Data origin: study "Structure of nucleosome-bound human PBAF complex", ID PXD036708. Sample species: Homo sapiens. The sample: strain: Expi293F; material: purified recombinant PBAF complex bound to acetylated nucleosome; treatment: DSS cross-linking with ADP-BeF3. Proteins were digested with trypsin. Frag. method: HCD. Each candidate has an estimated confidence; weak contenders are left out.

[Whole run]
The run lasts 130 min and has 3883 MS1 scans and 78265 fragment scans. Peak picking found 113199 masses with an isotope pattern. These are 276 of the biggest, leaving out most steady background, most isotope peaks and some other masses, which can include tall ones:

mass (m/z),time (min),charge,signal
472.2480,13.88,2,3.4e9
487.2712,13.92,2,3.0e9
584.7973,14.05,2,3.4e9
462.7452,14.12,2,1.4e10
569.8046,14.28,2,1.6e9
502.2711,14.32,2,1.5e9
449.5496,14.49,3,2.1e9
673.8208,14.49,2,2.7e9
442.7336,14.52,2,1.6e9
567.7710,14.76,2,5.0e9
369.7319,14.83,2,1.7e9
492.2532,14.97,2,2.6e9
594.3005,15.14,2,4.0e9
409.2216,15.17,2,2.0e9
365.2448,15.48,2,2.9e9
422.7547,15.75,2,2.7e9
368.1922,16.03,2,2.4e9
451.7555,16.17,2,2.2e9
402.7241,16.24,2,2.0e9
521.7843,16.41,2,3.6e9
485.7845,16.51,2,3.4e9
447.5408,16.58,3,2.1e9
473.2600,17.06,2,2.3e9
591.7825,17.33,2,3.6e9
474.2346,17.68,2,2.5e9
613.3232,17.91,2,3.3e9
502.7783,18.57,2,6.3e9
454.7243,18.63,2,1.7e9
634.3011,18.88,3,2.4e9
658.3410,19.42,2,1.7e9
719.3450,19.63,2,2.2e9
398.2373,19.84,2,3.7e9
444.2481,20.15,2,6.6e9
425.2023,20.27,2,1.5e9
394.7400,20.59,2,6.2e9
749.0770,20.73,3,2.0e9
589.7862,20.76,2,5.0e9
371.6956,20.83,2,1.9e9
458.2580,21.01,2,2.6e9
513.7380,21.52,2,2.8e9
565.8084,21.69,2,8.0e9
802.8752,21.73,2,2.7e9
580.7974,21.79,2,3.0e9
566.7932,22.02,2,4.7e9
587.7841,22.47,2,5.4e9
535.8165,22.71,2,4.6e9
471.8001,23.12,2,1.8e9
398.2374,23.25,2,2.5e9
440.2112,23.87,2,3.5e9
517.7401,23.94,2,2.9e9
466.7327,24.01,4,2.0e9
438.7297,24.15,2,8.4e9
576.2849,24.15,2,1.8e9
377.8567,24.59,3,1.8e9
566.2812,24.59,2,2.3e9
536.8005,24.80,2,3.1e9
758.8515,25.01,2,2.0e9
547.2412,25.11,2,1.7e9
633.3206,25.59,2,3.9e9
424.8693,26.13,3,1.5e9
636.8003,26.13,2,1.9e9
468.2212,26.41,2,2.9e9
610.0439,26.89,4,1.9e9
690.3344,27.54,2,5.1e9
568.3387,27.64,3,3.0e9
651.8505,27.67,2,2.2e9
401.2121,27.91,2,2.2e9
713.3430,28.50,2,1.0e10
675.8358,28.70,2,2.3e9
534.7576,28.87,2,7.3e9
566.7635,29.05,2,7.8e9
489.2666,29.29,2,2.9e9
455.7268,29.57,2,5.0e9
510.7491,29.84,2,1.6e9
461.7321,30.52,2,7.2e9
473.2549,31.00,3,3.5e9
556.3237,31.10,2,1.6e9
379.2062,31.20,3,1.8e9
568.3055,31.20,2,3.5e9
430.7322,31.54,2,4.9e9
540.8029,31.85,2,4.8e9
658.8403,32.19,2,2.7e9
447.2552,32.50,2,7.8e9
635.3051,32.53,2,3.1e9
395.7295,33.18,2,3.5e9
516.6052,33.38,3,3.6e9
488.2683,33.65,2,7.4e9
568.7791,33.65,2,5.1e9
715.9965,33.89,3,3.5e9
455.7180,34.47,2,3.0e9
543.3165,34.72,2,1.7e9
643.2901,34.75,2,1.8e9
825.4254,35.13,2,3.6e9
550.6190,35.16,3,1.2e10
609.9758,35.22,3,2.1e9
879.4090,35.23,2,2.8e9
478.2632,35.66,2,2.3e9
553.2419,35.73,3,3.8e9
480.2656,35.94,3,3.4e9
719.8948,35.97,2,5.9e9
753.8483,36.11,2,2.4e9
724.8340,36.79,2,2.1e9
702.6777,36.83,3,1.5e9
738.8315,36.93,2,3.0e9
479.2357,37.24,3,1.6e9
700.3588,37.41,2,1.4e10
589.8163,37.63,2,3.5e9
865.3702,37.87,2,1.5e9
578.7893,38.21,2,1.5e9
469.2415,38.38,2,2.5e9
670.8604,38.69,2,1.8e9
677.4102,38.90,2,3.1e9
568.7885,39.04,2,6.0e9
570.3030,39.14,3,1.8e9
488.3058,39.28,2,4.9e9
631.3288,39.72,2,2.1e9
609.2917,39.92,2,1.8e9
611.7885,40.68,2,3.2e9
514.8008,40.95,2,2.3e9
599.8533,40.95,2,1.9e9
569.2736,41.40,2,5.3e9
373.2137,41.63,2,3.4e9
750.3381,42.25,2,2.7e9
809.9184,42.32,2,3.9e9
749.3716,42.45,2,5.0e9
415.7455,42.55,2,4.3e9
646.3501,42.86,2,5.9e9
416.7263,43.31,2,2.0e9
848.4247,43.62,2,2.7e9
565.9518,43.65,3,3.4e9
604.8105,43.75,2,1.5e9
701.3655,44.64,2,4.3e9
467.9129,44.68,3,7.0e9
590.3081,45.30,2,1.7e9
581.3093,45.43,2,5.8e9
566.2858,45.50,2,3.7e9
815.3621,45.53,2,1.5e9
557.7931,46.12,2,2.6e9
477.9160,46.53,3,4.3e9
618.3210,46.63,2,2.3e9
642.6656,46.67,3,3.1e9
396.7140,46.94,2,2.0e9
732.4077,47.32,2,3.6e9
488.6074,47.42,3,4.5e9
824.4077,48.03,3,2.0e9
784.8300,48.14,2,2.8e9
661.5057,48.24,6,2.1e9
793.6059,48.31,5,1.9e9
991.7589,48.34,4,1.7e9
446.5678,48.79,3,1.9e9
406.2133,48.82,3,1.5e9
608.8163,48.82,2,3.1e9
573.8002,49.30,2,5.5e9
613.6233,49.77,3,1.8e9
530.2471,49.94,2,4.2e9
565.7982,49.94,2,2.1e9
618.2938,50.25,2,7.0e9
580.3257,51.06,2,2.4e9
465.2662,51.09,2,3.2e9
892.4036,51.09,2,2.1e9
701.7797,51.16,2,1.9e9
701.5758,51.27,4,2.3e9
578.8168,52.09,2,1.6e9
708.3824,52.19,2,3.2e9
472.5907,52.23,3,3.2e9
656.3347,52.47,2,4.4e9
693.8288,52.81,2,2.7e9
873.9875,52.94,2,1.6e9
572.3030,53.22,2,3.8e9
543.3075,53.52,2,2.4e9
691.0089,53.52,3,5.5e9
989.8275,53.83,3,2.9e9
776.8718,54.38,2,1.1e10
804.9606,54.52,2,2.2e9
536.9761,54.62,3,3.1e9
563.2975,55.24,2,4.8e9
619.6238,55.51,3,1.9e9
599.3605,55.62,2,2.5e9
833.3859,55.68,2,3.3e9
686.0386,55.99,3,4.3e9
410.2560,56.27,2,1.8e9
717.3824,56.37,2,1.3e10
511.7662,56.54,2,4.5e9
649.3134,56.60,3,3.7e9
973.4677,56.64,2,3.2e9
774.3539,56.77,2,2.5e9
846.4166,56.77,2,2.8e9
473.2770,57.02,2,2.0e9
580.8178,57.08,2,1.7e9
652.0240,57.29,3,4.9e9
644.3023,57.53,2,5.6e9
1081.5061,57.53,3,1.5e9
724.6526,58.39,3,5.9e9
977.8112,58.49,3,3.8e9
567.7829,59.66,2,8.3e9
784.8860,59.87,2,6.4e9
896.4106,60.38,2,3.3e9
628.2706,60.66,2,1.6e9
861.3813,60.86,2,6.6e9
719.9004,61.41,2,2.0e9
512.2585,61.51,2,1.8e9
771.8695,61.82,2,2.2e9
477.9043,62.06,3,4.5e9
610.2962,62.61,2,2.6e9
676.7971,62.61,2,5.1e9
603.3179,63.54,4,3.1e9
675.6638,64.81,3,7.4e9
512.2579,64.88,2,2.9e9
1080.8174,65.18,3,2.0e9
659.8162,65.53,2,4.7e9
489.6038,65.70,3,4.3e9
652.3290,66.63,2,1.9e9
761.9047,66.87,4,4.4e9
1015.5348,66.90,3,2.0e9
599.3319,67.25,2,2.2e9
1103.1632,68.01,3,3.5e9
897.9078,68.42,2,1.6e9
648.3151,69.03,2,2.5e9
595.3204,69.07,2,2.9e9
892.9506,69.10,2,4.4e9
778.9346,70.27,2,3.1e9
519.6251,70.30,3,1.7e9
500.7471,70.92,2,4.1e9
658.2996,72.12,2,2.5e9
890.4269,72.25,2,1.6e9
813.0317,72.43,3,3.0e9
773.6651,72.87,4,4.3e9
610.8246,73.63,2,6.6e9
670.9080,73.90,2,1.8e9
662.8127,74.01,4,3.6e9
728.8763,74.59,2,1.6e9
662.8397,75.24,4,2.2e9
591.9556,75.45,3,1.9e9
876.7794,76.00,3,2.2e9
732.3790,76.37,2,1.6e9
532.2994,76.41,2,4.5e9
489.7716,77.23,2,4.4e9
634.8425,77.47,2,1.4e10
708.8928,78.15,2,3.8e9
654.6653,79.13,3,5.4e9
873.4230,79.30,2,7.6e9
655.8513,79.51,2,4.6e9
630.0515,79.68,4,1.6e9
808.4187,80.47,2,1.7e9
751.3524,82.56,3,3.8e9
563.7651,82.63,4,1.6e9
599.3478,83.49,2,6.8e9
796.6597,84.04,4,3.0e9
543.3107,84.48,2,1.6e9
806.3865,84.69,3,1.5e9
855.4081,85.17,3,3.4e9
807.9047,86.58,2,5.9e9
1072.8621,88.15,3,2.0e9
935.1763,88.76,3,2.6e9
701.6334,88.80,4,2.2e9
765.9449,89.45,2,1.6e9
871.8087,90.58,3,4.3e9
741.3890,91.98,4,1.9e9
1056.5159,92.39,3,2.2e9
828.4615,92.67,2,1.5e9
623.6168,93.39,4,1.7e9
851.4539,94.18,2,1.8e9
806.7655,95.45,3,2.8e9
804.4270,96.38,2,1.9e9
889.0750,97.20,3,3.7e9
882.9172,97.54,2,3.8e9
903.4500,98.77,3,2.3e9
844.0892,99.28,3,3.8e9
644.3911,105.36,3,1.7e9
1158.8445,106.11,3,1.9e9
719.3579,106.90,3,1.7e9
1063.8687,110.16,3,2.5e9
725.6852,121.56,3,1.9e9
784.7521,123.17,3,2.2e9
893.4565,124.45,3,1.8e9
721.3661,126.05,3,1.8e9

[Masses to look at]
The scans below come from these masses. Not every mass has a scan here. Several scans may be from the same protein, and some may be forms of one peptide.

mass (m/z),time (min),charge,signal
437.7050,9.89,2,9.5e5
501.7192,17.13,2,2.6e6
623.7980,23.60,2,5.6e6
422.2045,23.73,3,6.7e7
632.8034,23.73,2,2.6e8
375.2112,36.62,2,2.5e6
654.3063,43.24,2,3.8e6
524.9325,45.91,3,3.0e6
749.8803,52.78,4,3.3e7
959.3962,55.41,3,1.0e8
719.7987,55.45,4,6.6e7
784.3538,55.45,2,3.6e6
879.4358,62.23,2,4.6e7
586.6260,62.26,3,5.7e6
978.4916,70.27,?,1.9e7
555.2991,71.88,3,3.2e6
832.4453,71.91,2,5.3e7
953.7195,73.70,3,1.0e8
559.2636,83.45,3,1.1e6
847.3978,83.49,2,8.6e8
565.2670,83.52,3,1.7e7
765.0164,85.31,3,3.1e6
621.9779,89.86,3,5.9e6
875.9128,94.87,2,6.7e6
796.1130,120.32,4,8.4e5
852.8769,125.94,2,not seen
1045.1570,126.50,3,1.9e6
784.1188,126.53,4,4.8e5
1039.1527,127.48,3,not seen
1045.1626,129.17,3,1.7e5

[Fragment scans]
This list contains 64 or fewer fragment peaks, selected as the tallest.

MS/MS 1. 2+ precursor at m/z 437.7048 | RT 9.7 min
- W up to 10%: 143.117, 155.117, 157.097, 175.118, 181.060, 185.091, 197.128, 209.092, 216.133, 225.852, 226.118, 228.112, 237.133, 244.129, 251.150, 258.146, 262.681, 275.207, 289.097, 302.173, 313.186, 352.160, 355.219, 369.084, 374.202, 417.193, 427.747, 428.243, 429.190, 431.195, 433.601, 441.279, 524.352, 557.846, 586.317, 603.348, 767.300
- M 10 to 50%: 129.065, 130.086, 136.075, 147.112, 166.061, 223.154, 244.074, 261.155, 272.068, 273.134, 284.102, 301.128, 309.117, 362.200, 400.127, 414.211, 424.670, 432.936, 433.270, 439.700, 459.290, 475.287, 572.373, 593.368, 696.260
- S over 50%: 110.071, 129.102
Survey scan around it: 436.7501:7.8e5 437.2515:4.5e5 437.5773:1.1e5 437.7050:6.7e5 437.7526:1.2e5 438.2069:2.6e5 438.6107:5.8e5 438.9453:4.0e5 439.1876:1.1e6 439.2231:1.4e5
Possible sequences:
  YHPDTNK - 35%
From: DnaJ homolog subfamily A member 3, mitochondrial (DNAJA3, Q96EY1), if the peptide is right
Annotated peaks: 129.102 y1-H2O, 110.071 imm. H, 301.128 b2, 147.112 y1, 130.086 y1-NH3, 362.200 y3, 136.075 imm. Y, 261.155 y2, 273.134 a2, 244.129 y2-NH3, 429.190 precursor-NH3²⁺

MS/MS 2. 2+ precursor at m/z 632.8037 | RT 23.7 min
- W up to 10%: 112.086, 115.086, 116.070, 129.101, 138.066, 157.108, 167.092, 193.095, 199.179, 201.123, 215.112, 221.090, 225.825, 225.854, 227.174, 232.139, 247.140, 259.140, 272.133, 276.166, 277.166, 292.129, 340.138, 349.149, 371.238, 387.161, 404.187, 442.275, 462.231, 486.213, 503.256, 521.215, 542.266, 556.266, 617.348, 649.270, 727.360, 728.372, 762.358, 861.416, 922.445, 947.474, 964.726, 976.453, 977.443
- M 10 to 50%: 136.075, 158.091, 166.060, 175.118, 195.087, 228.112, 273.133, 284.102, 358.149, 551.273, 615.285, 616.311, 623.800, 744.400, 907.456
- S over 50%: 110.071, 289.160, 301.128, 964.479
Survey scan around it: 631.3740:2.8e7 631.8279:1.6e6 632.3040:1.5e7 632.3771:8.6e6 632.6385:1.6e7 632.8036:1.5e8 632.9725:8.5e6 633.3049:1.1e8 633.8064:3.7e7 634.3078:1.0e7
Possible sequences:
  YHGYQLVDGGR - 99%
From: Transcriptional adapter 2-beta (TADA2B, Q86TJ2)
Annotated peaks: 964.479 y9, 301.128 b2, 110.071 imm. H, 289.160 y3, 551.273 y10²⁺, 273.133 a2, 358.149 b3, 175.118 y1, 136.075 imm. Y, 158.091 y1-NH3, 195.087 int(HG), 907.456 y8, 744.400 y7, 623.800 precursor-H2O²⁺, 349.149 int(GYQ), 340.138 b3-H2O, 404.187 y4, 503.256 y5, 193.095 int(GY-CO), 387.161 y4-NH3, 112.086 imm. R-NH3, 976.453 b8, 272.133 y3-NH3, 649.270 b5, 462.231 int(GYQL), 221.090 int(GY), 521.215 b4, 167.092 int(HG-CO), 232.139 y2, 762.358 b6, 215.112 y2-NH3, 542.266 y10-H2O²⁺, 861.416 b7, 292.129 int(YQ), 157.108 y1-H2O

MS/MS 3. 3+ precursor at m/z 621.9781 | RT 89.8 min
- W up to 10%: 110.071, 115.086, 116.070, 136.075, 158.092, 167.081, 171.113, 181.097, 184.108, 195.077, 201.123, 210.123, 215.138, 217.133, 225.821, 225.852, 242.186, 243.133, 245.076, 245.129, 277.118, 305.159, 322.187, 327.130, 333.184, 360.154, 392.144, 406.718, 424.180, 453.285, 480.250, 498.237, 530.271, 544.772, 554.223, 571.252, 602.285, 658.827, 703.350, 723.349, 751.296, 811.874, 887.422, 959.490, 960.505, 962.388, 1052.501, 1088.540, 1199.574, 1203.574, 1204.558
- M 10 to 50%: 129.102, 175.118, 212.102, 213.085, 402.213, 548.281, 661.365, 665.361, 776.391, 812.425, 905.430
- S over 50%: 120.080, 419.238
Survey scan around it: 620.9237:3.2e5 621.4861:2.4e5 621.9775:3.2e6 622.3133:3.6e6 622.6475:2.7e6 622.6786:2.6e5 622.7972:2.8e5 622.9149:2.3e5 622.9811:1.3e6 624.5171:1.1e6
Possible sequences:
  KIPNPDFFEDLEPFR - 99%
From: Calnexin (CANX, P27824)
Annotated peaks: 120.080 imm. F, 419.238 y3, 548.281 y4, 776.391 y6, 212.102 int(PN), 175.118 y1, 905.430 y7, 661.365 y5, 812.425 b7, 213.085 int(PD), 402.213 y3-NH3, 665.361 b6, 1203.574 b10, 424.180 int(PNPD), 360.154 int(PDF), 453.285 b4, 242.186 b2, 602.285 b10²⁺, 217.133 int(PF-CO), 959.490 b8, 887.422 y7-H2O, 305.159 y2-NH3, 1052.501 y8, 158.092 y1-NH3, 277.118 int(FE), 245.129 int(PF), 322.187 y2, 184.108 int(PN-CO), 571.252 int(PNPDF), 751.296 int(PDFFED), 243.133 int(LE), 723.349 b12²⁺, 210.123 y3²⁺, 1088.540 b9, 392.144 int(FED), 480.250 b8²⁺, 811.874 y13²⁺, 658.827 b11²⁺, 544.772 b9²⁺, 530.271 y4-H2O, 1199.574 y9, 327.130 int(NPD), 333.184 b6²⁺, 245.076 int(ED), 406.718 b7²⁺, 215.138 int(LE-CO)

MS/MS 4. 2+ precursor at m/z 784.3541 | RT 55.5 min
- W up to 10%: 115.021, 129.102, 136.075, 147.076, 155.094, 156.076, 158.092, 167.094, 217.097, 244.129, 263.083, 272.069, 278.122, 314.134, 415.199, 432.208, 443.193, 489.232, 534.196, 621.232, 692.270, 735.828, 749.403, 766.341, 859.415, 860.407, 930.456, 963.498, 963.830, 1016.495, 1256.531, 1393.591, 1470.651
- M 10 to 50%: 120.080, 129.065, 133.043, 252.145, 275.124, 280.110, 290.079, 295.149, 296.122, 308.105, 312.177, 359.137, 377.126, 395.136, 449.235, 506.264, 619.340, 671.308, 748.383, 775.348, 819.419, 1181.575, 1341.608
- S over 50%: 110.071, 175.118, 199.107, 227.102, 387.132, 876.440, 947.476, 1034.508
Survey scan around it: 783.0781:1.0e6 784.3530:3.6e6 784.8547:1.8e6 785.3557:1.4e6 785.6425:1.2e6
Possible sequences:
  PEC[+57.0215]FSAGAEIGHHR - 99%
From: Transcriptional adapter 2-beta (TADA2B, Q86TJ2)
Annotated peaks: 227.102 b2, 199.107 a2, 1034.508 y10, 876.440 y8, 110.071 imm. H, 387.132 b3, 175.118 y1, 947.476 y9, 1181.575 y11, 133.043 imm. C(cam), 280.110 int(C[+57.0215]F-CO), 120.080 imm. F, 619.340 y5, 1341.608 y12, 312.177 y2, 775.348 precursor-H2O²⁺, 748.383 y6, 129.065 int(AG), 359.137 a3, 671.308 y12²⁺, 295.149 y2-NH3, 819.419 y7, 449.235 y3, 290.079 int(EC[+57.0215]), 308.105 int(C[+57.0215]F), 395.136 int(C[+57.0215]FS), 275.124 int(HH), 377.126 int(C[+57.0215]FS-H2O), 272.069 int(EC[+57.0215]-H2O), 534.196 b4, 1470.651 y13, 158.092 y1-NH3, 1016.495 y10-H2O, 859.415 y8-NH3, 432.208 y3-NH3, 1256.531 b12, 489.232 y4-NH3, 621.232 b5, 930.456 y9-NH3, 1393.591 b13, 735.828 y13²⁺, 692.270 b6

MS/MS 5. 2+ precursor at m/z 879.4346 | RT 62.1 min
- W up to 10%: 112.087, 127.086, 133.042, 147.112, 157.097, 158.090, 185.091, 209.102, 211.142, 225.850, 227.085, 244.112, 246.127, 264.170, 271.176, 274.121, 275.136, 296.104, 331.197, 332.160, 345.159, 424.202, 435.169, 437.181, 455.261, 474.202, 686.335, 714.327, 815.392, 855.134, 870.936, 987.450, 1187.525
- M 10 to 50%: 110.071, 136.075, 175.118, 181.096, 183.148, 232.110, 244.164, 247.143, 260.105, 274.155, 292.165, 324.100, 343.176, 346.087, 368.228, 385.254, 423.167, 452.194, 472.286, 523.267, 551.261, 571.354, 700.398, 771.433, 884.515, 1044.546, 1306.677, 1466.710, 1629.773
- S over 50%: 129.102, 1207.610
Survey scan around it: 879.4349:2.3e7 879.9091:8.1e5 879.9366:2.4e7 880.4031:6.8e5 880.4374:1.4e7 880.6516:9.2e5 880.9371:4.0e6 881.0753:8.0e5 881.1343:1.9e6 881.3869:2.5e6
Possible sequences:
  KYC[+57.0215]VYC[+57.0215]LAEVSPLR - 99%
From: Transcriptional adapter 2-beta (TADA2B, Q86TJ2)
Annotated peaks: 1207.610 y10, 1044.546 y9, 1466.710 y12, 175.118 y1, 136.075 imm. Y, 232.110 int(C[+57.0215]V-CO), 324.100 int(YC[+57.0215]), 771.433 y7, 1306.677 y11, 884.515 y8, 472.286 y4, 571.354 y5, 368.228 y3-NH3, 260.105 int(C[+57.0215]V), 1629.773 y13, 423.167 int(YC[+57.0215]V), 700.398 y6, 385.254 y3, 183.148 int(PL-CO), 292.165 b2, 523.267 a4, 452.194 b3, 551.261 b4, 274.155 b2-H2O, 133.042 imm. C(cam), 345.159 int(C[+57.0215]LA), 264.170 a2, 246.127 int(C[+57.0215]L-CO), 455.261 y4-NH3, 275.136 b2-NH3, 185.091 int(SP), 714.327 b5, 274.121 int(C[+57.0215]L), 815.392 y13²⁺, 211.142 int(PL), 437.181 int(YC[+57.0215]L), 296.104 int(YC[+57.0215]-CO), 424.202 a3, 158.090 y1-NH3, 474.202 int(C[+57.0215]LAE), 686.335 a5, 112.087 imm. R-NH3, 271.176 y2-NH3, 157.097 int(SP-CO), 435.169 b3-NH3, 1187.525 b9

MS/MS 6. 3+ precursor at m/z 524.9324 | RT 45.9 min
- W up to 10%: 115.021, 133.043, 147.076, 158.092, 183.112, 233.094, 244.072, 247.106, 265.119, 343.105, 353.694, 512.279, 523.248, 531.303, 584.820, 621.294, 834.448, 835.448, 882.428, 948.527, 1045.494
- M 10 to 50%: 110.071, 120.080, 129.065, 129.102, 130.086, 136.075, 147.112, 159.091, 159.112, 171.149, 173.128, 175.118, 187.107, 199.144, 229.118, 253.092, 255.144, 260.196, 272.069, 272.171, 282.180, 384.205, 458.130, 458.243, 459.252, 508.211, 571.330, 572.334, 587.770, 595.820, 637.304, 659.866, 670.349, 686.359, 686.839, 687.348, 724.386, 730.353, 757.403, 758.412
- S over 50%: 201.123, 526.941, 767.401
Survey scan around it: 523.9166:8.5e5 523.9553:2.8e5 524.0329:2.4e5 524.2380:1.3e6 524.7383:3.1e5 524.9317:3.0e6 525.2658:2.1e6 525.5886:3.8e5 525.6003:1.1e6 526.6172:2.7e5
Possible sequences:
  LSVVEYDPGTHDLK - 99%
From: Cleavage and polyadenylation specificity factor subunit 1 (CPSF1, Q10570)
Annotated peaks: 767.401 y7, 201.123 b2, 129.102 y1-H2O, 384.205 y7²⁺, 110.071 imm. H, 136.075 imm. Y, 637.304 y11²⁺, 686.839 y12²⁺, 173.128 a2, 282.180 b3-H2O, 730.353 y13²⁺, 147.112 y1, 508.211 int(PGTHD), 260.196 y2, 587.770 y10²⁺, 130.086 y1-NH3, 670.349 y6, 1045.494 y9, 183.112 b2-H2O, 882.428 y8, 523.248 y9²⁺, 621.294 int(PGTHDL), 512.279 y4

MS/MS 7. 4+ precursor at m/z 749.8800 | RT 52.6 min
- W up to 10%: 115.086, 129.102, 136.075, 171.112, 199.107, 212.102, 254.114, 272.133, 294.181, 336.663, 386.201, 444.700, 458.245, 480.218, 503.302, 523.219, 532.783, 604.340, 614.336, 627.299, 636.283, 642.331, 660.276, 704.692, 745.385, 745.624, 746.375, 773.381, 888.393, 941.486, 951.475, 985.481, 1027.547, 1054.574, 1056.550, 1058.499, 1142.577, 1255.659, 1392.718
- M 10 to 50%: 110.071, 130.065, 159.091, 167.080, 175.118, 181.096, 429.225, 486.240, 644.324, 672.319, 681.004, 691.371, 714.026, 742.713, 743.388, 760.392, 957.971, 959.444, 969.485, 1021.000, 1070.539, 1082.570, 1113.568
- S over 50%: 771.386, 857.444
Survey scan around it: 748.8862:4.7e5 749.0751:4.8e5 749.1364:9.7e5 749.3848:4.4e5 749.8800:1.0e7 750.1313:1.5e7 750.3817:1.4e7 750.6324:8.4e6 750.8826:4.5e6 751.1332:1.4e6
Possible sequences: no reliable match

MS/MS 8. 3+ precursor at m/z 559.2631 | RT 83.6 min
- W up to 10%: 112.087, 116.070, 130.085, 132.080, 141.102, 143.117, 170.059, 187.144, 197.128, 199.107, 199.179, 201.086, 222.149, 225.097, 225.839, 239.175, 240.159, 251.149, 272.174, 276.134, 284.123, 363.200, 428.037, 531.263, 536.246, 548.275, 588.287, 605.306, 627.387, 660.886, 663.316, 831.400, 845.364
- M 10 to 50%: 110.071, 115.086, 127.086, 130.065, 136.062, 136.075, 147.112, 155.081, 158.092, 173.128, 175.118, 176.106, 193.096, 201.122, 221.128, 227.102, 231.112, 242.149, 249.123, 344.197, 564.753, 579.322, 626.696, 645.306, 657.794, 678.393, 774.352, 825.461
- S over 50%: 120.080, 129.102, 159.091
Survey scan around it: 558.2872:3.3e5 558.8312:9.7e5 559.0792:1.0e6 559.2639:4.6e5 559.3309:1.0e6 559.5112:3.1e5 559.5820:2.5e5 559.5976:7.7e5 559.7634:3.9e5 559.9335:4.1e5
Possible sequences: unknown

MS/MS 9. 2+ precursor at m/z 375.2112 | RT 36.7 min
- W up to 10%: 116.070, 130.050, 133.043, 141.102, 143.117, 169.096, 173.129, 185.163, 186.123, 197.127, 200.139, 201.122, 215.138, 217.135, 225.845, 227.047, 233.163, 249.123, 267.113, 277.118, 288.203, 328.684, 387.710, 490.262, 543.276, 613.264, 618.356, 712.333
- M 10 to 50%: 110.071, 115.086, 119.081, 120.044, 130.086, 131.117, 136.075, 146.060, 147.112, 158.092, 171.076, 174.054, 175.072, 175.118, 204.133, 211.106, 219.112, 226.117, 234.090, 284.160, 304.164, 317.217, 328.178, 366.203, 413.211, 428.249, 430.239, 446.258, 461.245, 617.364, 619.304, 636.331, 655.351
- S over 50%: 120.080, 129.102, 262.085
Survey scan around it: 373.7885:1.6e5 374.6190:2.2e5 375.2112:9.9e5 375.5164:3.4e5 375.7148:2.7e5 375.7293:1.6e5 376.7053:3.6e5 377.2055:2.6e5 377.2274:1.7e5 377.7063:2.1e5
Possible sequences:
  GFVLEGK - 70%
From: Protein flightless-1 homolog (FLII, Q13045), if the peptide is right
Annotated peaks: 120.080 imm. F, 129.102 y1-H2O, 204.133 y2, 147.112 y1, 446.258 y4, 130.086 y1-NH3, 366.203 precursor-H2O²⁺, 428.249 y4-H2O, 304.164 b3, 186.123 y2-H2O

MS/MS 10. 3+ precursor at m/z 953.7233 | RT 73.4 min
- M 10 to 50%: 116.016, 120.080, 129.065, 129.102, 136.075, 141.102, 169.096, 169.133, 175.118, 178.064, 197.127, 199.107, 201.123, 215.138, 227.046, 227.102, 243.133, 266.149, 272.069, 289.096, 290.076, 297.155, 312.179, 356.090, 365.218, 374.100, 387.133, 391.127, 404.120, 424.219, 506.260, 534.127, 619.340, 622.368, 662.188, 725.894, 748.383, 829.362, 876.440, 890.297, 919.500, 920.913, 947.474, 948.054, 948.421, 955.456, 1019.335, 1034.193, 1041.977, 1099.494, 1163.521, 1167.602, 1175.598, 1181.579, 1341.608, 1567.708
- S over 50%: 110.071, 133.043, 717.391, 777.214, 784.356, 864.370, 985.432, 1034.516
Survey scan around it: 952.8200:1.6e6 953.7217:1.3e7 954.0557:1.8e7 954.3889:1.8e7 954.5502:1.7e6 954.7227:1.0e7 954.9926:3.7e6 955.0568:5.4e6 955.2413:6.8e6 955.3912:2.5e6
Against scan 4, the neutral mass is about 1291.45 Da heavier. Shared peaks include that scan's y2, y5, y6, y8, y9, y10, y11 and y12.
Possible sequences:
  C[+39.9949]TEC[+57.0215]QDIELC[+57.0215]PEC[+57.0215]FSAGAEIGHHR - 75%
From: Transcriptional adapter 2-beta (TADA2B, Q86TJ2), if the peptide is right
Annotated peaks: 133.043 imm. C(cam), 784.356 y14²⁺, 985.432 y17²⁺, 1034.516 y10, 864.370 y15²⁺, 777.214 b6, 110.071 imm. H, 175.118 y1, 920.913 y16²⁺, 404.120 int(C[+57.0215]QD), 1099.494 y19²⁺, 876.440 y8, 289.096 int(C[+57.0215]Q), 374.100 b3, 1041.977 y18²⁺, 356.090 b3-H2O, 506.260 y4, 129.065 int(AG), 890.297 b7, 534.127 b4, 947.474 y9, 387.133 int(C[+57.0215]PE), 227.102 int(PE), 619.340 y5, 120.080 imm. F, 391.127 int(TEC[+57.0215]), 312.179 y2, 1567.708 y14, 1181.579 y11, 199.107 int(PE-CO), 227.046 b2-H2O, 1163.521 y20²⁺, 215.138 int(IE-CO), 1019.335 b8, 243.133 int(IE), 116.016 a1, 748.383 y6, 1341.608 y12, 829.362 y21³⁺, 662.188 b5, 948.054 precursor-NH3³⁺

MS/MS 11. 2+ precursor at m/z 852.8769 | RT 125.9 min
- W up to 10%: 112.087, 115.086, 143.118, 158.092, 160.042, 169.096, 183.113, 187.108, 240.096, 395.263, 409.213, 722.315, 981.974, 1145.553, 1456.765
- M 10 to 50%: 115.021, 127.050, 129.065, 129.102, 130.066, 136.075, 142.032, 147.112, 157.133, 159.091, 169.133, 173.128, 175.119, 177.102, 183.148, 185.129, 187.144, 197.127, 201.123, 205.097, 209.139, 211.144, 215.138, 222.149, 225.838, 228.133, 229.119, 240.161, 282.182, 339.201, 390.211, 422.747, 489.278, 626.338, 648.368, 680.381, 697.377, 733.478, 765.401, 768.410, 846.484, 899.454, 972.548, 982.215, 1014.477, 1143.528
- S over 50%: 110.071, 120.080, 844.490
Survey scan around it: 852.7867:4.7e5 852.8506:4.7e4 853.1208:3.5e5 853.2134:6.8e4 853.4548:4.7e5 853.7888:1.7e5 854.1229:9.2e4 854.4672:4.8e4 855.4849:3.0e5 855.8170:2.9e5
Possible sequences:
  GFGNWEDMAAHVGASR - 99%
From: Transcriptional adapter 2-beta (TADA2B, Q86TJ2)
Annotated peaks: 120.080 imm. F, 110.071 imm. H, 175.119 y1, 159.091 imm. W, 177.102 a2, 390.211 y4, 1014.477 y10, 1143.528 y11, 626.338 y6, 489.278 y5, 768.410 y8, 899.454 y9, 697.377 y7, 205.097 b2, 228.133 int(VGA), 722.315 b14²⁺, 158.092 y1-NH3, 112.087 imm. R-NH3

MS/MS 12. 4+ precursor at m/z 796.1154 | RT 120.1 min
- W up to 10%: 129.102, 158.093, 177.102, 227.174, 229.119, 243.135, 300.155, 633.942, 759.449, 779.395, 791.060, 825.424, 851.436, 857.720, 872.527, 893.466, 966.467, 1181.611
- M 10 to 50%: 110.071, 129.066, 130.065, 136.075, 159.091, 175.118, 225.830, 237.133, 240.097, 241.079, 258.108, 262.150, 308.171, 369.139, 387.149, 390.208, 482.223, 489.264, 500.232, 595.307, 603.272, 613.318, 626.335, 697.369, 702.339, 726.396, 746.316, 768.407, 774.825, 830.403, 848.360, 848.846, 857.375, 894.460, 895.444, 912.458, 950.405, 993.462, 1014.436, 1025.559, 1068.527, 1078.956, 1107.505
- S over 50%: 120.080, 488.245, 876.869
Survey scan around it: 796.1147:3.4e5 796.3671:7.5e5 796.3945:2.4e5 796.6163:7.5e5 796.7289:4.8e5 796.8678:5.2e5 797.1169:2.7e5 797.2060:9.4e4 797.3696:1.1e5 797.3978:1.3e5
Against scan 11, the neutral mass is about 1476.69 Da heavier. Shared peaks include scan 11's y1, y4, y6, y7 and y8.
Possible sequences:
  EEQLLLDAIEQFGFGNW[+31.9898]EDM[+15.9949]AAHVGASR - 85%
From: Transcriptional adapter 2-beta (TADA2B, Q86TJ2)
Annotated peaks: 120.080 imm. F, 876.869 y16²⁺, 774.825 y14²⁺, 369.139 b3-H2O, 390.208 y4, 110.071 imm. H, 950.405 y17²⁺, 175.118 y1, 912.458 b8, 159.091 imm. W, 262.150 y2, 613.318 b5, 626.335 y6, 258.108 int(EQ), 482.223 b4-H2O, 387.149 b3, 848.360 y15²⁺, 726.396 b6, 240.097 int(EQ-H2O), 595.307 b5-H2O, 697.369 y7, 129.066 int(GA), 237.133 int(HV), 1014.436 y18²⁺, 500.232 b4, 308.171 int(AHV), 241.079 b2-H2O, 768.407 y8, 746.316 y13²⁺, 895.444 b8-NH3, 894.460 b8-H2O, 1078.956 y19²⁺, 158.093 y1-NH3, 227.174 int(LL), 300.155 int(LDA), 966.467 y10-CH4SO, 633.942 y17³⁺, 229.119 int(LD), 243.135 int(IE)

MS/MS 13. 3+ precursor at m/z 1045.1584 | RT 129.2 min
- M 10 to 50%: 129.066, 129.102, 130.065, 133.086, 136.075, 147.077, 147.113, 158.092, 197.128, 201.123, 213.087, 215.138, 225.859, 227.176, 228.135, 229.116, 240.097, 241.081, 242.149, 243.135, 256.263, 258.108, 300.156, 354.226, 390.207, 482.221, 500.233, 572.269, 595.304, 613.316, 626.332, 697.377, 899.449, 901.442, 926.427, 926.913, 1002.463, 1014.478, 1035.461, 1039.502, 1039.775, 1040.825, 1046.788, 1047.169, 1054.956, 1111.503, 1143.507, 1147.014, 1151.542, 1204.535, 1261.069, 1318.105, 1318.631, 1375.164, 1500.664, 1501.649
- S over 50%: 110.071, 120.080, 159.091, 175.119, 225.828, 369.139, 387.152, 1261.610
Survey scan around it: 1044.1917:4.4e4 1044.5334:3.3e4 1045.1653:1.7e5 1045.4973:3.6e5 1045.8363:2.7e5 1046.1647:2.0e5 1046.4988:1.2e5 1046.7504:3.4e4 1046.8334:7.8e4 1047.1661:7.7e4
Against scan 11, the neutral mass is about 1428.71 Da heavier. The peaks in common include scan 11's y1, y4, y6, y7, y9, y10 and y11.
Possible sequences:
  EEQLLLDAIEQFGFGNWEDMAAHVGASR - 98%
From: Transcriptional adapter 2-beta (TADA2B, Q86TJ2)
Annotated peaks: 120.080 imm. F, 369.139 b3-H2O, 159.091 imm. W, 110.071 imm. H, 175.119 y1, 387.152 b3, 241.081 b2-H2O, 390.207 y4, 201.123 int(LD-CO), 1261.069 y23²⁺, 258.108 int(EQ), 899.449 y9, 500.233 b4, 300.156 int(LDA), 1204.535 y22²⁺, 626.332 y6, 129.066 int(GA), 1014.478 y10, 243.135 int(IE), 595.304 b5-H2O, 1054.956 y19²⁺, 482.221 b4-H2O, 215.138 int(IE-CO), 572.269 y11²⁺, 227.176 int(LL), 613.316 b5, 1039.502 precursor-NH3³⁺, 228.135 int(VGA), 240.097 int(EQ-H2O), 1147.014 y21²⁺, 697.377 y7, 229.116 int(LD), 926.427 y17²⁺, 1500.664 y14, 1143.507 y11, 1111.503 y20²⁺, 242.149 int(QL), 158.092 y1-NH3

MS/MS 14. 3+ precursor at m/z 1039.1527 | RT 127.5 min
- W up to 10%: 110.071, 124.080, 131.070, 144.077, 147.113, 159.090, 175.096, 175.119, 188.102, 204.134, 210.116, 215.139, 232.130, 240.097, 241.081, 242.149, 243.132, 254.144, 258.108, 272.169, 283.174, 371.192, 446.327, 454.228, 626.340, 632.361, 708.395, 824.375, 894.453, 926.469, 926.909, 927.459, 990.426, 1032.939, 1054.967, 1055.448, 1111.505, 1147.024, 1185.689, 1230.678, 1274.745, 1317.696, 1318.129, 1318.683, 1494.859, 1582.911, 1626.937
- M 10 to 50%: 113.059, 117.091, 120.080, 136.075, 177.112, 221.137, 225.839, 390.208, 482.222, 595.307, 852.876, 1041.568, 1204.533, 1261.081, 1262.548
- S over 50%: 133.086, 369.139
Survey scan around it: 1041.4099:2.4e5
Compared with scan 13, this peptide measures about 18.02 Da lighter. Shared peaks include that scan's y1, y4, y6, y19²⁺, y20²⁺, y21²⁺, y22²⁺ and y23²⁺. Moved by the same mass: that scan's b3 to 369.139, b4 to 482.222, b5 to 595.307.
Possible sequences:
  [-18.0106]-EEQLLLDAIEQFGFGNWEDMAAHVGASR - 75%
From: Transcriptional adapter 2-beta (TADA2B, Q86TJ2), if the peptide is right
Annotated peaks: 369.139 b3, 482.222 b4, 595.307 b5, 1204.533 y22²⁺, 1261.081 y23²⁺, 120.080 imm. F, 852.876 y16²⁺, 390.208 y4, 708.395 b6, 110.071 imm. H, 1054.967 y19²⁺, 175.119 y1, 894.453 b8, 241.081 b2, 1147.024 y21²⁺, 1111.505 y20²⁺, 626.340 y6, 454.228 a4, 159.090 imm. W, 371.192 int(EQL), 824.375 y15²⁺

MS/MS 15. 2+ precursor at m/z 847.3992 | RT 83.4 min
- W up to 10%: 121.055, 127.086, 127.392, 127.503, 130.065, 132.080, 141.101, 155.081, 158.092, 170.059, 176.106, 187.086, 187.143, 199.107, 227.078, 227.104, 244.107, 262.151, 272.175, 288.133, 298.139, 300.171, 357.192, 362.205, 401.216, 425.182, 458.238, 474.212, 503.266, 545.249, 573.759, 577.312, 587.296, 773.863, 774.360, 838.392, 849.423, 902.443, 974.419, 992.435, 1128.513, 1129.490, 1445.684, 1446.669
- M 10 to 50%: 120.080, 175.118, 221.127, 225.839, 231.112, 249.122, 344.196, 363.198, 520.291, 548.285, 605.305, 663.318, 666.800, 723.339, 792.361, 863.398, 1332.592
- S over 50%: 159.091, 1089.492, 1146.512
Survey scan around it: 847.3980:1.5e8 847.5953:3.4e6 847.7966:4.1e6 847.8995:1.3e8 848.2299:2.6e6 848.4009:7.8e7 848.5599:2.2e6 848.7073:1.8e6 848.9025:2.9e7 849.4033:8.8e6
Possible sequences:
  FTLWGPEAEGGWTSR - 99%
From: Transcriptional adapter 2-beta (TADA2B, Q86TJ2)
Annotated peaks: 1146.512 y11, 1089.492 y10, 159.091 imm. W, 231.112 b2-H2O, 344.196 b3-H2O, 666.800 y12²⁺, 1332.592 y12, 663.318 y6, 863.398 y8, 120.080 imm. F, 792.361 y7, 548.285 b4, 605.305 b5, 723.339 y13²⁺, 249.122 b2, 221.127 a2, 520.291 a4, 363.198 y3, 175.118 y1, 545.249 y10²⁺, 272.175 int(LW-CO), 362.205 b3, 298.139 int(PEA), 300.171 int(LW), 992.435 y9, 838.392 precursor-H2O²⁺, 262.151 y2, 127.086 int(GP-CO), 155.081 int(GP), 1445.684 y13, 244.107 int(WG), 587.296 b5-H2O, 577.312 a5, 158.092 y1-NH3, 774.360 y14²⁺ iso1, 401.216 int(TLW), 1129.490 y11-NH3, 288.133 int(WT), 573.759 y11²⁺, 773.863 y14²⁺, 902.443 b8, 1128.513 y11-H2O, 458.238 int(TLWG), 357.192 int(LWG)

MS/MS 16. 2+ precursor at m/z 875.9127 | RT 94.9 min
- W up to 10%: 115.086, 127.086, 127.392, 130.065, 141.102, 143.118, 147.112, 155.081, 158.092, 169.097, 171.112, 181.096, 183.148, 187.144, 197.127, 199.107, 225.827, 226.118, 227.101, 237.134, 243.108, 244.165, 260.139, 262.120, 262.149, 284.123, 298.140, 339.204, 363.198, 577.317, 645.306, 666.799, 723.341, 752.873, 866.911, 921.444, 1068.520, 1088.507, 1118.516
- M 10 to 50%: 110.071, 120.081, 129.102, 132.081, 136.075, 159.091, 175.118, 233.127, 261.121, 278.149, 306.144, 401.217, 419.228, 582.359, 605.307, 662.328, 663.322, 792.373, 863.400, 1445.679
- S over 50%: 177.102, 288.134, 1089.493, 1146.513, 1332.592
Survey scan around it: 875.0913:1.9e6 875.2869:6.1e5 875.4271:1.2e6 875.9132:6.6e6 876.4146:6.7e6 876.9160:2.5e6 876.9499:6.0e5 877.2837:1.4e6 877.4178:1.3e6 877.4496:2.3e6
Relative to scan 15, this peptide measures about 57.03 Da heavier. Recurring here: that scan's y6, y8, y10, y11, y12, y12²⁺, y13 and y13²⁺. Moved by the same mass: scan 15's b2 to 306.144, b3 to 419.228, b4 to 605.307, b5 to 662.328.
Possible sequences:
  [+57.0215]-FTLWGPEAEGGWTSR - 65%
From: Transcriptional adapter 2-beta (TADA2B, Q86TJ2), if the peptide is right
Annotated peaks: 1146.513 y11, 177.102 a1, 288.134 b2-H2O, 1332.592 y12, 1089.493 y10, 401.217 b3-H2O, 663.322 y6, 306.144 b2, 159.091 imm. W, 605.307 b4, 662.328 b5, 419.228 b3, 175.118 y1, 1445.679 y13, 120.081 imm. F, 863.400 y8, 278.149 a2, 723.341 y13²⁺, 866.911 precursor-H2O²⁺, 155.081 int(GP), 227.101 int(PE), 199.107 int(PE-CO), 363.198 y3, 127.086 int(GP-CO), 666.799 y12²⁺, 298.140 int(PEA), 158.092 y1-NH3, 645.306 y6-H2O, 262.149 y2, 1088.507 b9, 284.123 int(GPE)

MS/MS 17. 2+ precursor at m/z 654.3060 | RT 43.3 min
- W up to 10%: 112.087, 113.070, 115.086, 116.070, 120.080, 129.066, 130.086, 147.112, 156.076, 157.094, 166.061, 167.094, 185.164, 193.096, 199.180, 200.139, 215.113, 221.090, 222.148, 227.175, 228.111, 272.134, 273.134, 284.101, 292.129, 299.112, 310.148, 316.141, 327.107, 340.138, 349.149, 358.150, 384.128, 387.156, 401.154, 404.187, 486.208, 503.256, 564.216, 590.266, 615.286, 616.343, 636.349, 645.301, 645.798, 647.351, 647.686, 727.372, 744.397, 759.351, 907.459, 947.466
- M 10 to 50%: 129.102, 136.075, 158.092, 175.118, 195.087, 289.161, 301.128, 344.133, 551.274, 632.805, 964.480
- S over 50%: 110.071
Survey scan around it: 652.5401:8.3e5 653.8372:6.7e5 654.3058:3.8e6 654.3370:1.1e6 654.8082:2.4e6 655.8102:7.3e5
Relative to scan 2, the neutral mass is about 43.00 Da heavier. Recurring here: scan 2's y1, y3, y4, y5, y7, y8, y9 and y10²⁺. Shifted by that mass: scan 2's b2 to 344.133, b3 to 401.154, b4 to 564.216.
Possible sequences:
  [+43.0058]-YHGYQLVDGGR - 90%
From: Transcriptional adapter 2-beta (TADA2B, Q86TJ2)
Annotated peaks: 110.071 imm. H, 964.480 y9, 289.161 y3, 551.274 y10²⁺, 175.118 y1, 136.075 imm. Y, 195.087 int(HG), 344.133 b2, 158.092 y1-NH3, 907.459 y8, 744.397 y7, 358.150 int(HGY), 645.798 precursor-NH3²⁺, 112.087 imm. R-NH3, 616.343 y6, 349.149 int(GYQ), 401.154 b3, 404.187 y4, 503.256 y5, 193.096 int(GY-CO), 727.372 y7-NH3, 272.134 y3-NH3, 167.094 int(HG-CO), 645.301 precursor-H2O²⁺, 292.129 int(YQ), 221.090 int(GY), 486.208 int(HGYQ), 215.113 y2-NH3, 564.216 b4, 316.141 a2

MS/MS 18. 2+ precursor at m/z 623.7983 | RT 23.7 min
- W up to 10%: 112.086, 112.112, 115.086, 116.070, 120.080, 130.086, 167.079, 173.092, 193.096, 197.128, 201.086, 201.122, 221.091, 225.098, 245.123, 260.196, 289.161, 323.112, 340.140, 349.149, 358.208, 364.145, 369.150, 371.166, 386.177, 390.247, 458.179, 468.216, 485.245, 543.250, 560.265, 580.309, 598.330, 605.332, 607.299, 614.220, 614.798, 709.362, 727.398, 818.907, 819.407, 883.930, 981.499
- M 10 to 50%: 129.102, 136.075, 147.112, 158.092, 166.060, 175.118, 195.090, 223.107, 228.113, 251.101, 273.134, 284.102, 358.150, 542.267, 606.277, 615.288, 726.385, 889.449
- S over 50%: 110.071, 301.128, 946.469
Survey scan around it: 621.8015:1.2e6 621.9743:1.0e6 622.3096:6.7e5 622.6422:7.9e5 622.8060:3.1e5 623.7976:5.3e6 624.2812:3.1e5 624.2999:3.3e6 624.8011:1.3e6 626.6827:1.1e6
Compared with scan 2, the neutral mass is about 18.01 Da lighter. The peaks in common include that scan's b2, b3, y1 and y3. Shifted by that mass: scan 2's y4 to 386.177, y5 to 485.245, y7 to 726.385, y8 to 889.449, y9 to 946.469.
Possible sequences:
  YHGYQLVD[-18.0106]GGR - 90%
From: Transcriptional adapter 2-beta (TADA2B, Q86TJ2)
Annotated peaks: 110.071 imm. H, 946.469 y9, 301.128 b2, 615.288 precursor-NH3²⁺, 136.075 imm. Y, 175.118 y1, 542.267 y10²⁺, 273.134 a2, 158.092 y1-NH3, 358.150 b3, 889.449 y8, 726.385 y7, 289.161 y3, 598.330 y6, 193.096 int(GY-CO), 112.086 imm. R-NH3, 485.245 y5, 340.140 b3-H2O, 614.798 precursor-H2O²⁺, 349.149 int(GYQ), 386.177 y4, 709.362 y7-NH3, 221.091 int(GY), 369.150 y4-NH3, 468.216 y5-NH3

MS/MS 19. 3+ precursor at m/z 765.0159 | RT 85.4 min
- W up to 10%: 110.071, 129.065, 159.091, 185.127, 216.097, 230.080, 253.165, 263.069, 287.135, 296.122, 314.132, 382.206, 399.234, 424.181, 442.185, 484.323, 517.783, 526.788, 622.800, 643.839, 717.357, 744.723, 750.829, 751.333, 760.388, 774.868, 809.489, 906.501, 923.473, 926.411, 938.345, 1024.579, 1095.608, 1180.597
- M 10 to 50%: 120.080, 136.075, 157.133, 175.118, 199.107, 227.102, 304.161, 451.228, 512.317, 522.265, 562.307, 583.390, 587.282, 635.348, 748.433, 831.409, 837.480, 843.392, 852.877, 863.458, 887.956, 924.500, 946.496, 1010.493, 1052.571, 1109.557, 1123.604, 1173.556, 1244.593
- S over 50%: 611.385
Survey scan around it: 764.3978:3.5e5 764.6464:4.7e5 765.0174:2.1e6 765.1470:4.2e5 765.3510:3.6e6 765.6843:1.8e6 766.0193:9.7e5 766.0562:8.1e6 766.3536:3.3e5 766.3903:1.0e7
Possible sequences:
  AIEQFGFGNWEDMAAHVGASR - 65%
From: Transcriptional adapter 2-beta (TADA2B, Q86TJ2), if the peptide is right
Annotated peaks: 175.118 y1, 120.080 imm. F, 157.133 a2, 852.877 y16²⁺, 185.127 b2, 110.071 imm. H, 926.411 y17²⁺, 159.091 imm. W, 751.333 y14²⁺ iso1, 750.829 y14²⁺

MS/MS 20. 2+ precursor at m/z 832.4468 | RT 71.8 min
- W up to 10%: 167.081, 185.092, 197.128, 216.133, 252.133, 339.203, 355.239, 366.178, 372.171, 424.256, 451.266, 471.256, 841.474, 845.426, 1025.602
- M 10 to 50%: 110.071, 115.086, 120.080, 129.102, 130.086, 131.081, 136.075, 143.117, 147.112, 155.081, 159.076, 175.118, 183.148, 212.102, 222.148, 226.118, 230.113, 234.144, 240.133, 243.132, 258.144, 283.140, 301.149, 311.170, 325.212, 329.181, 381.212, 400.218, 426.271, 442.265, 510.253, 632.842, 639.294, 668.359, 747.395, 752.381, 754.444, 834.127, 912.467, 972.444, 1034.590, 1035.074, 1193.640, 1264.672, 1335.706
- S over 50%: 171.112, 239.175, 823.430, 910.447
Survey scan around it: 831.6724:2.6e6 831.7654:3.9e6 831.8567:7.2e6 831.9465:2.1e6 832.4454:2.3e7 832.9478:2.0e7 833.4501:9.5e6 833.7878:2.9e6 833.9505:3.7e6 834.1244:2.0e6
Possible sequences:
  GTVAAAAGLHPGQC[+57.0215]IIK - 90%
From: Phosphatidylinositol 3,4,5-trisphosphate-dependent Rac exchanger 2 protein (PREX2, Q70Z35)
Annotated peaks: 1264.672 y12, 129.102 y1-H2O, 1193.640 y11, 240.133 b3-H2O, 147.112 y1, 159.076 b2, 1335.706 y13, 258.144 b3, 311.170 b4-H2O, 110.071 imm. H, 130.086 y1-NH3, 668.359 y13²⁺, 400.218 b5, 131.081 a2, 329.181 b4, 283.140 int(PGQ), 632.842 y12²⁺, 471.256 b6

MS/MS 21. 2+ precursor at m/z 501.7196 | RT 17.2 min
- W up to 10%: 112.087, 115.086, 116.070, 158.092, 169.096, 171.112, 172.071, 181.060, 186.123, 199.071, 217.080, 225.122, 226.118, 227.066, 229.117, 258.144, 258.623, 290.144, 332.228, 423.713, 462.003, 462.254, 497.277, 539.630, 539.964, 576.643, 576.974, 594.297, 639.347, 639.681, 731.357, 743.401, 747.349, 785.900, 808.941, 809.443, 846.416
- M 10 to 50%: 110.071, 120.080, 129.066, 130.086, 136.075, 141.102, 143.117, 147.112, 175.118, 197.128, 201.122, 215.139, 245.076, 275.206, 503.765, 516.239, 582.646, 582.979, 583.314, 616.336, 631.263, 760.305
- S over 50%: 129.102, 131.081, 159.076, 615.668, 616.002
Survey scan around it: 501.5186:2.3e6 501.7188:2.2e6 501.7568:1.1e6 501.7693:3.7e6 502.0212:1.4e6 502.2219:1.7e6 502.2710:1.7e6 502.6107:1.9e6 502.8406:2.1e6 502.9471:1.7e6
Possible sequences:
  EIEDPEDR - 85%
From: Calnexin (CANX, P27824)
Annotated peaks: 516.239 y4, 175.118 y1, 215.139 a2, 760.305 y6, 631.263 y5, 158.092 y1-NH3, 258.623 y4²⁺, 290.144 y2, 225.122 b2-H2O, 112.087 imm. R-NH3

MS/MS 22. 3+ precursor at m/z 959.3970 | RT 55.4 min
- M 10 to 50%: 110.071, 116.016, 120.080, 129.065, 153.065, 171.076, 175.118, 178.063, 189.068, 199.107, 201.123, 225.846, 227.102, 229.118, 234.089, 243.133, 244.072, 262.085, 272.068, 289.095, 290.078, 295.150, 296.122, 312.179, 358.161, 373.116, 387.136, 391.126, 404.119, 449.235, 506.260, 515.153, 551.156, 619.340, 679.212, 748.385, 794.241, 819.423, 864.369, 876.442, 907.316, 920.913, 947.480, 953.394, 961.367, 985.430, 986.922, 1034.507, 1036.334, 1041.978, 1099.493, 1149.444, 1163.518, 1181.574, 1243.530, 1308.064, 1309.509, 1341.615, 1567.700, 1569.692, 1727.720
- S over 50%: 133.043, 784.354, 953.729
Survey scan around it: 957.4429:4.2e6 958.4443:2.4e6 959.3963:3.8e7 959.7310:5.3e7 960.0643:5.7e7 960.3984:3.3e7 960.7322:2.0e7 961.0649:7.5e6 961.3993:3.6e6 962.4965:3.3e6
Against scan 4, the neutral mass is about 1308.48 Da heavier. The peaks in common include that scan's y5, y6, y7, y8, y9, y10, y11 and y12.
Possible sequences:
  C[+57.0215]TEC[+57.0215]QDIELC[+57.0215]PEC[+57.0215]FSAGAEIGHHR - 99%
From: Transcriptional adapter 2-beta (TADA2B, Q86TJ2)
Annotated peaks: 133.043 a1, 784.354 y14²⁺, 953.729 precursor-NH3³⁺, 1567.700 y14, 864.369 y15²⁺, 876.442 y8, 175.118 y1, 1034.507 y10, 262.085 b2, 234.089 a2, 373.116 b3-H2O, 985.430 y17²⁺, 391.126 b3, 404.119 int(C[+57.0215]QD), 947.480 y9, 244.072 b2-H2O, 110.071 imm. H, 227.102 int(PE), 506.260 y4, 619.340 y5, 1181.574 y11, 312.179 y2, 794.241 b6, 1099.493 y19²⁺, 953.394 precursor-H2O³⁺, 1243.530 y21²⁺, 920.913 y16²⁺, 199.107 int(PE-CO), 1041.978 y18²⁺, 1341.615 y12, 272.068 int(EC[+57.0215]-H2O), 1308.064 y22²⁺, 289.095 int(C[+57.0215]Q), 129.065 int(AG), 748.385 y6, 551.156 b4, 120.080 imm. F, 201.123 int(DI-CO), 907.316 b7, 243.133 int(IE), 1163.518 y20²⁺, 295.150 y2-NH3, 358.161 int(DIE), 449.235 y3, 819.423 y7, 290.078 int(EC[+57.0215]), 1149.444 b9, 1727.720 y15, 679.212 b5, 229.118 int(DI)

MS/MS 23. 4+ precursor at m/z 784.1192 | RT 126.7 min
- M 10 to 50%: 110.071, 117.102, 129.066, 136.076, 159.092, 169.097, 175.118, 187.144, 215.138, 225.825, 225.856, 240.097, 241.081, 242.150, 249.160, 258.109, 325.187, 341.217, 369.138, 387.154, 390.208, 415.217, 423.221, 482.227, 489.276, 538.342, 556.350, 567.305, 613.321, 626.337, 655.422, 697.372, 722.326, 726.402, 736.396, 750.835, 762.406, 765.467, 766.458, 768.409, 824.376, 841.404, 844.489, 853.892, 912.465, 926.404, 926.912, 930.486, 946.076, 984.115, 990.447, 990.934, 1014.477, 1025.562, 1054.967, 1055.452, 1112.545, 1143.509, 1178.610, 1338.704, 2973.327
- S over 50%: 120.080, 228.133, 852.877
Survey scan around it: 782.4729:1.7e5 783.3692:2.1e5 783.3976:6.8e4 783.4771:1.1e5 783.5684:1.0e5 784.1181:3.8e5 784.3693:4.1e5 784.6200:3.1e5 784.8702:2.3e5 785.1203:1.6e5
The same neutral mass as scan 13, at another charge, but 2 min earlier. Shared peaks include scan 13's b5, y1, y4, y6, y7, y10, y11 and y19²⁺.
Possible sequences:
  EEQLLLDAIEQFGFGNWEDMAAHVGASR - 98%
From: Transcriptional adapter 2-beta (TADA2B, Q86TJ2)
Annotated peaks: 120.080 imm. F, 852.877 y16²⁺, 228.133 int(VGA), 926.912 y17²⁺ iso1, 369.138 b3-H2O, 110.071 imm. H, 750.835 y14²⁺, 926.404 y17²⁺, 159.092 imm. W, 912.465 b8, 390.208 y4, 258.109 int(EQ), 242.150 int(QL), 175.118 y1, 240.097 int(EQ-H2O), 387.154 b3, 482.227 b4-H2O, 697.372 y7, 626.337 y6, 489.276 y5, 990.447 y18²⁺, 1014.477 y10, 129.066 int(GA), 726.402 b6, 241.081 b2-H2O, 824.376 y15²⁺, 613.321 b5, 1054.967 y19²⁺, 1025.562 b9, 1143.509 y11, 768.409 y8, 722.326 y13²⁺

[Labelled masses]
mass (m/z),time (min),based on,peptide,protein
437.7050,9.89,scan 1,YHPDTNK (only a guess),"DNAJA3, if the peptide is right"
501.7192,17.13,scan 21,EIEDPEDR,CANX
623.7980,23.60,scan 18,YHGYQLVD[-18.0106]GGR,TADA2B
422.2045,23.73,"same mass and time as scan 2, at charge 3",YHGYQLVDGGR,TADA2B
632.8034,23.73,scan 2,YHGYQLVDGGR,TADA2B
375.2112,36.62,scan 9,GFVLEGK (uncertain),"FLII, if the peptide is right"
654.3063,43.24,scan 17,[+43.0058]-YHGYQLVDGGR,TADA2B
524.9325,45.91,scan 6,LSVVEYDPGTHDLK,CPSF1
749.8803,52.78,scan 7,unknown,-
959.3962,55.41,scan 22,C[+57.0215]TEC[+57.0215]QDIELC[+57.0215]PEC[+57.0215]FSAGAEIGHHR,TADA2B
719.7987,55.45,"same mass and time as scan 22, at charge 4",C[+57.0215]TEC[+57.0215]QDIELC[+57.0215]PEC[+57.0215]FSAGAEIGHHR,TADA2B
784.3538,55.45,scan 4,PEC[+57.0215]FSAGAEIGHHR,TADA2B
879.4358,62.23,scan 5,KYC[+57.0215]VYC[+57.0215]LAEVSPLR,TADA2B
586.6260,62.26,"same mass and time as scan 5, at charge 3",KYC[+57.0215]VYC[+57.0215]LAEVSPLR,TADA2B
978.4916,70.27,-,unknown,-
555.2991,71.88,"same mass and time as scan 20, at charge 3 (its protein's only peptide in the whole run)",GTVAAAAGLHPGQC[+57.0215]IIK,PREX2 (rests on one peptide)
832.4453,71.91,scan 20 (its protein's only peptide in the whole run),GTVAAAAGLHPGQC[+57.0215]IIK,PREX2 (rests on one peptide)
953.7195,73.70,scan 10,C[+39.9949]TEC[+57.0215]QDIELC[+57.0215]PEC[+57.0215]FSAGAEIGHHR (uncertain),"TADA2B, if the peptide is right"
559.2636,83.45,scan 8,unknown,-
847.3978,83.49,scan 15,FTLWGPEAEGGWTSR,TADA2B
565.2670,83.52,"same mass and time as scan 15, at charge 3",FTLWGPEAEGGWTSR,TADA2B
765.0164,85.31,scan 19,AIEQFGFGNWEDMAAHVGASR (uncertain),"TADA2B, if the peptide is right"
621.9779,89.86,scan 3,KIPNPDFFEDLEPFR,CANX
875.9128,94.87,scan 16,[+57.0215]-FTLWGPEAEGGWTSR (uncertain),"TADA2B, if the peptide is right"
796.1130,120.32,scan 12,EEQLLLDAIEQFGFGNW[+31.9898]EDM[+15.9949]AAHVGASR,TADA2B
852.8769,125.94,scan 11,GFGNWEDMAAHVGASR,TADA2B
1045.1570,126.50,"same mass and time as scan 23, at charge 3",EEQLLLDAIEQFGFGNWEDMAAHVGASR,TADA2B
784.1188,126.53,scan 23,EEQLLLDAIEQFGFGNWEDMAAHVGASR,TADA2B
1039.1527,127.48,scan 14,[-18.0106]-EEQLLLDAIEQFGFGNWEDMAAHVGASR (uncertain),"TADA2B, if the peptide is right"
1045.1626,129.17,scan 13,EEQLLLDAIEQFGFGNWEDMAAHVGASR,TADA2B

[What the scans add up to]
- Scans 2, 4, 5, 11, 12, 13, 15, 17, 18, 22 and 23: 7 peptides of Transcriptional adapter 2-beta (TADA2B, Q86TJ2). These scans cover residues 7-20, 23-46 and 48-101 of its 420 residues. Scans 10, 14, 16 and 19 may belong here too.
- Scans 3 and 21: 2 peptides of Calnexin (CANX, P27824). These scans cover residues 275-282 and 401-415 of its 592 residues.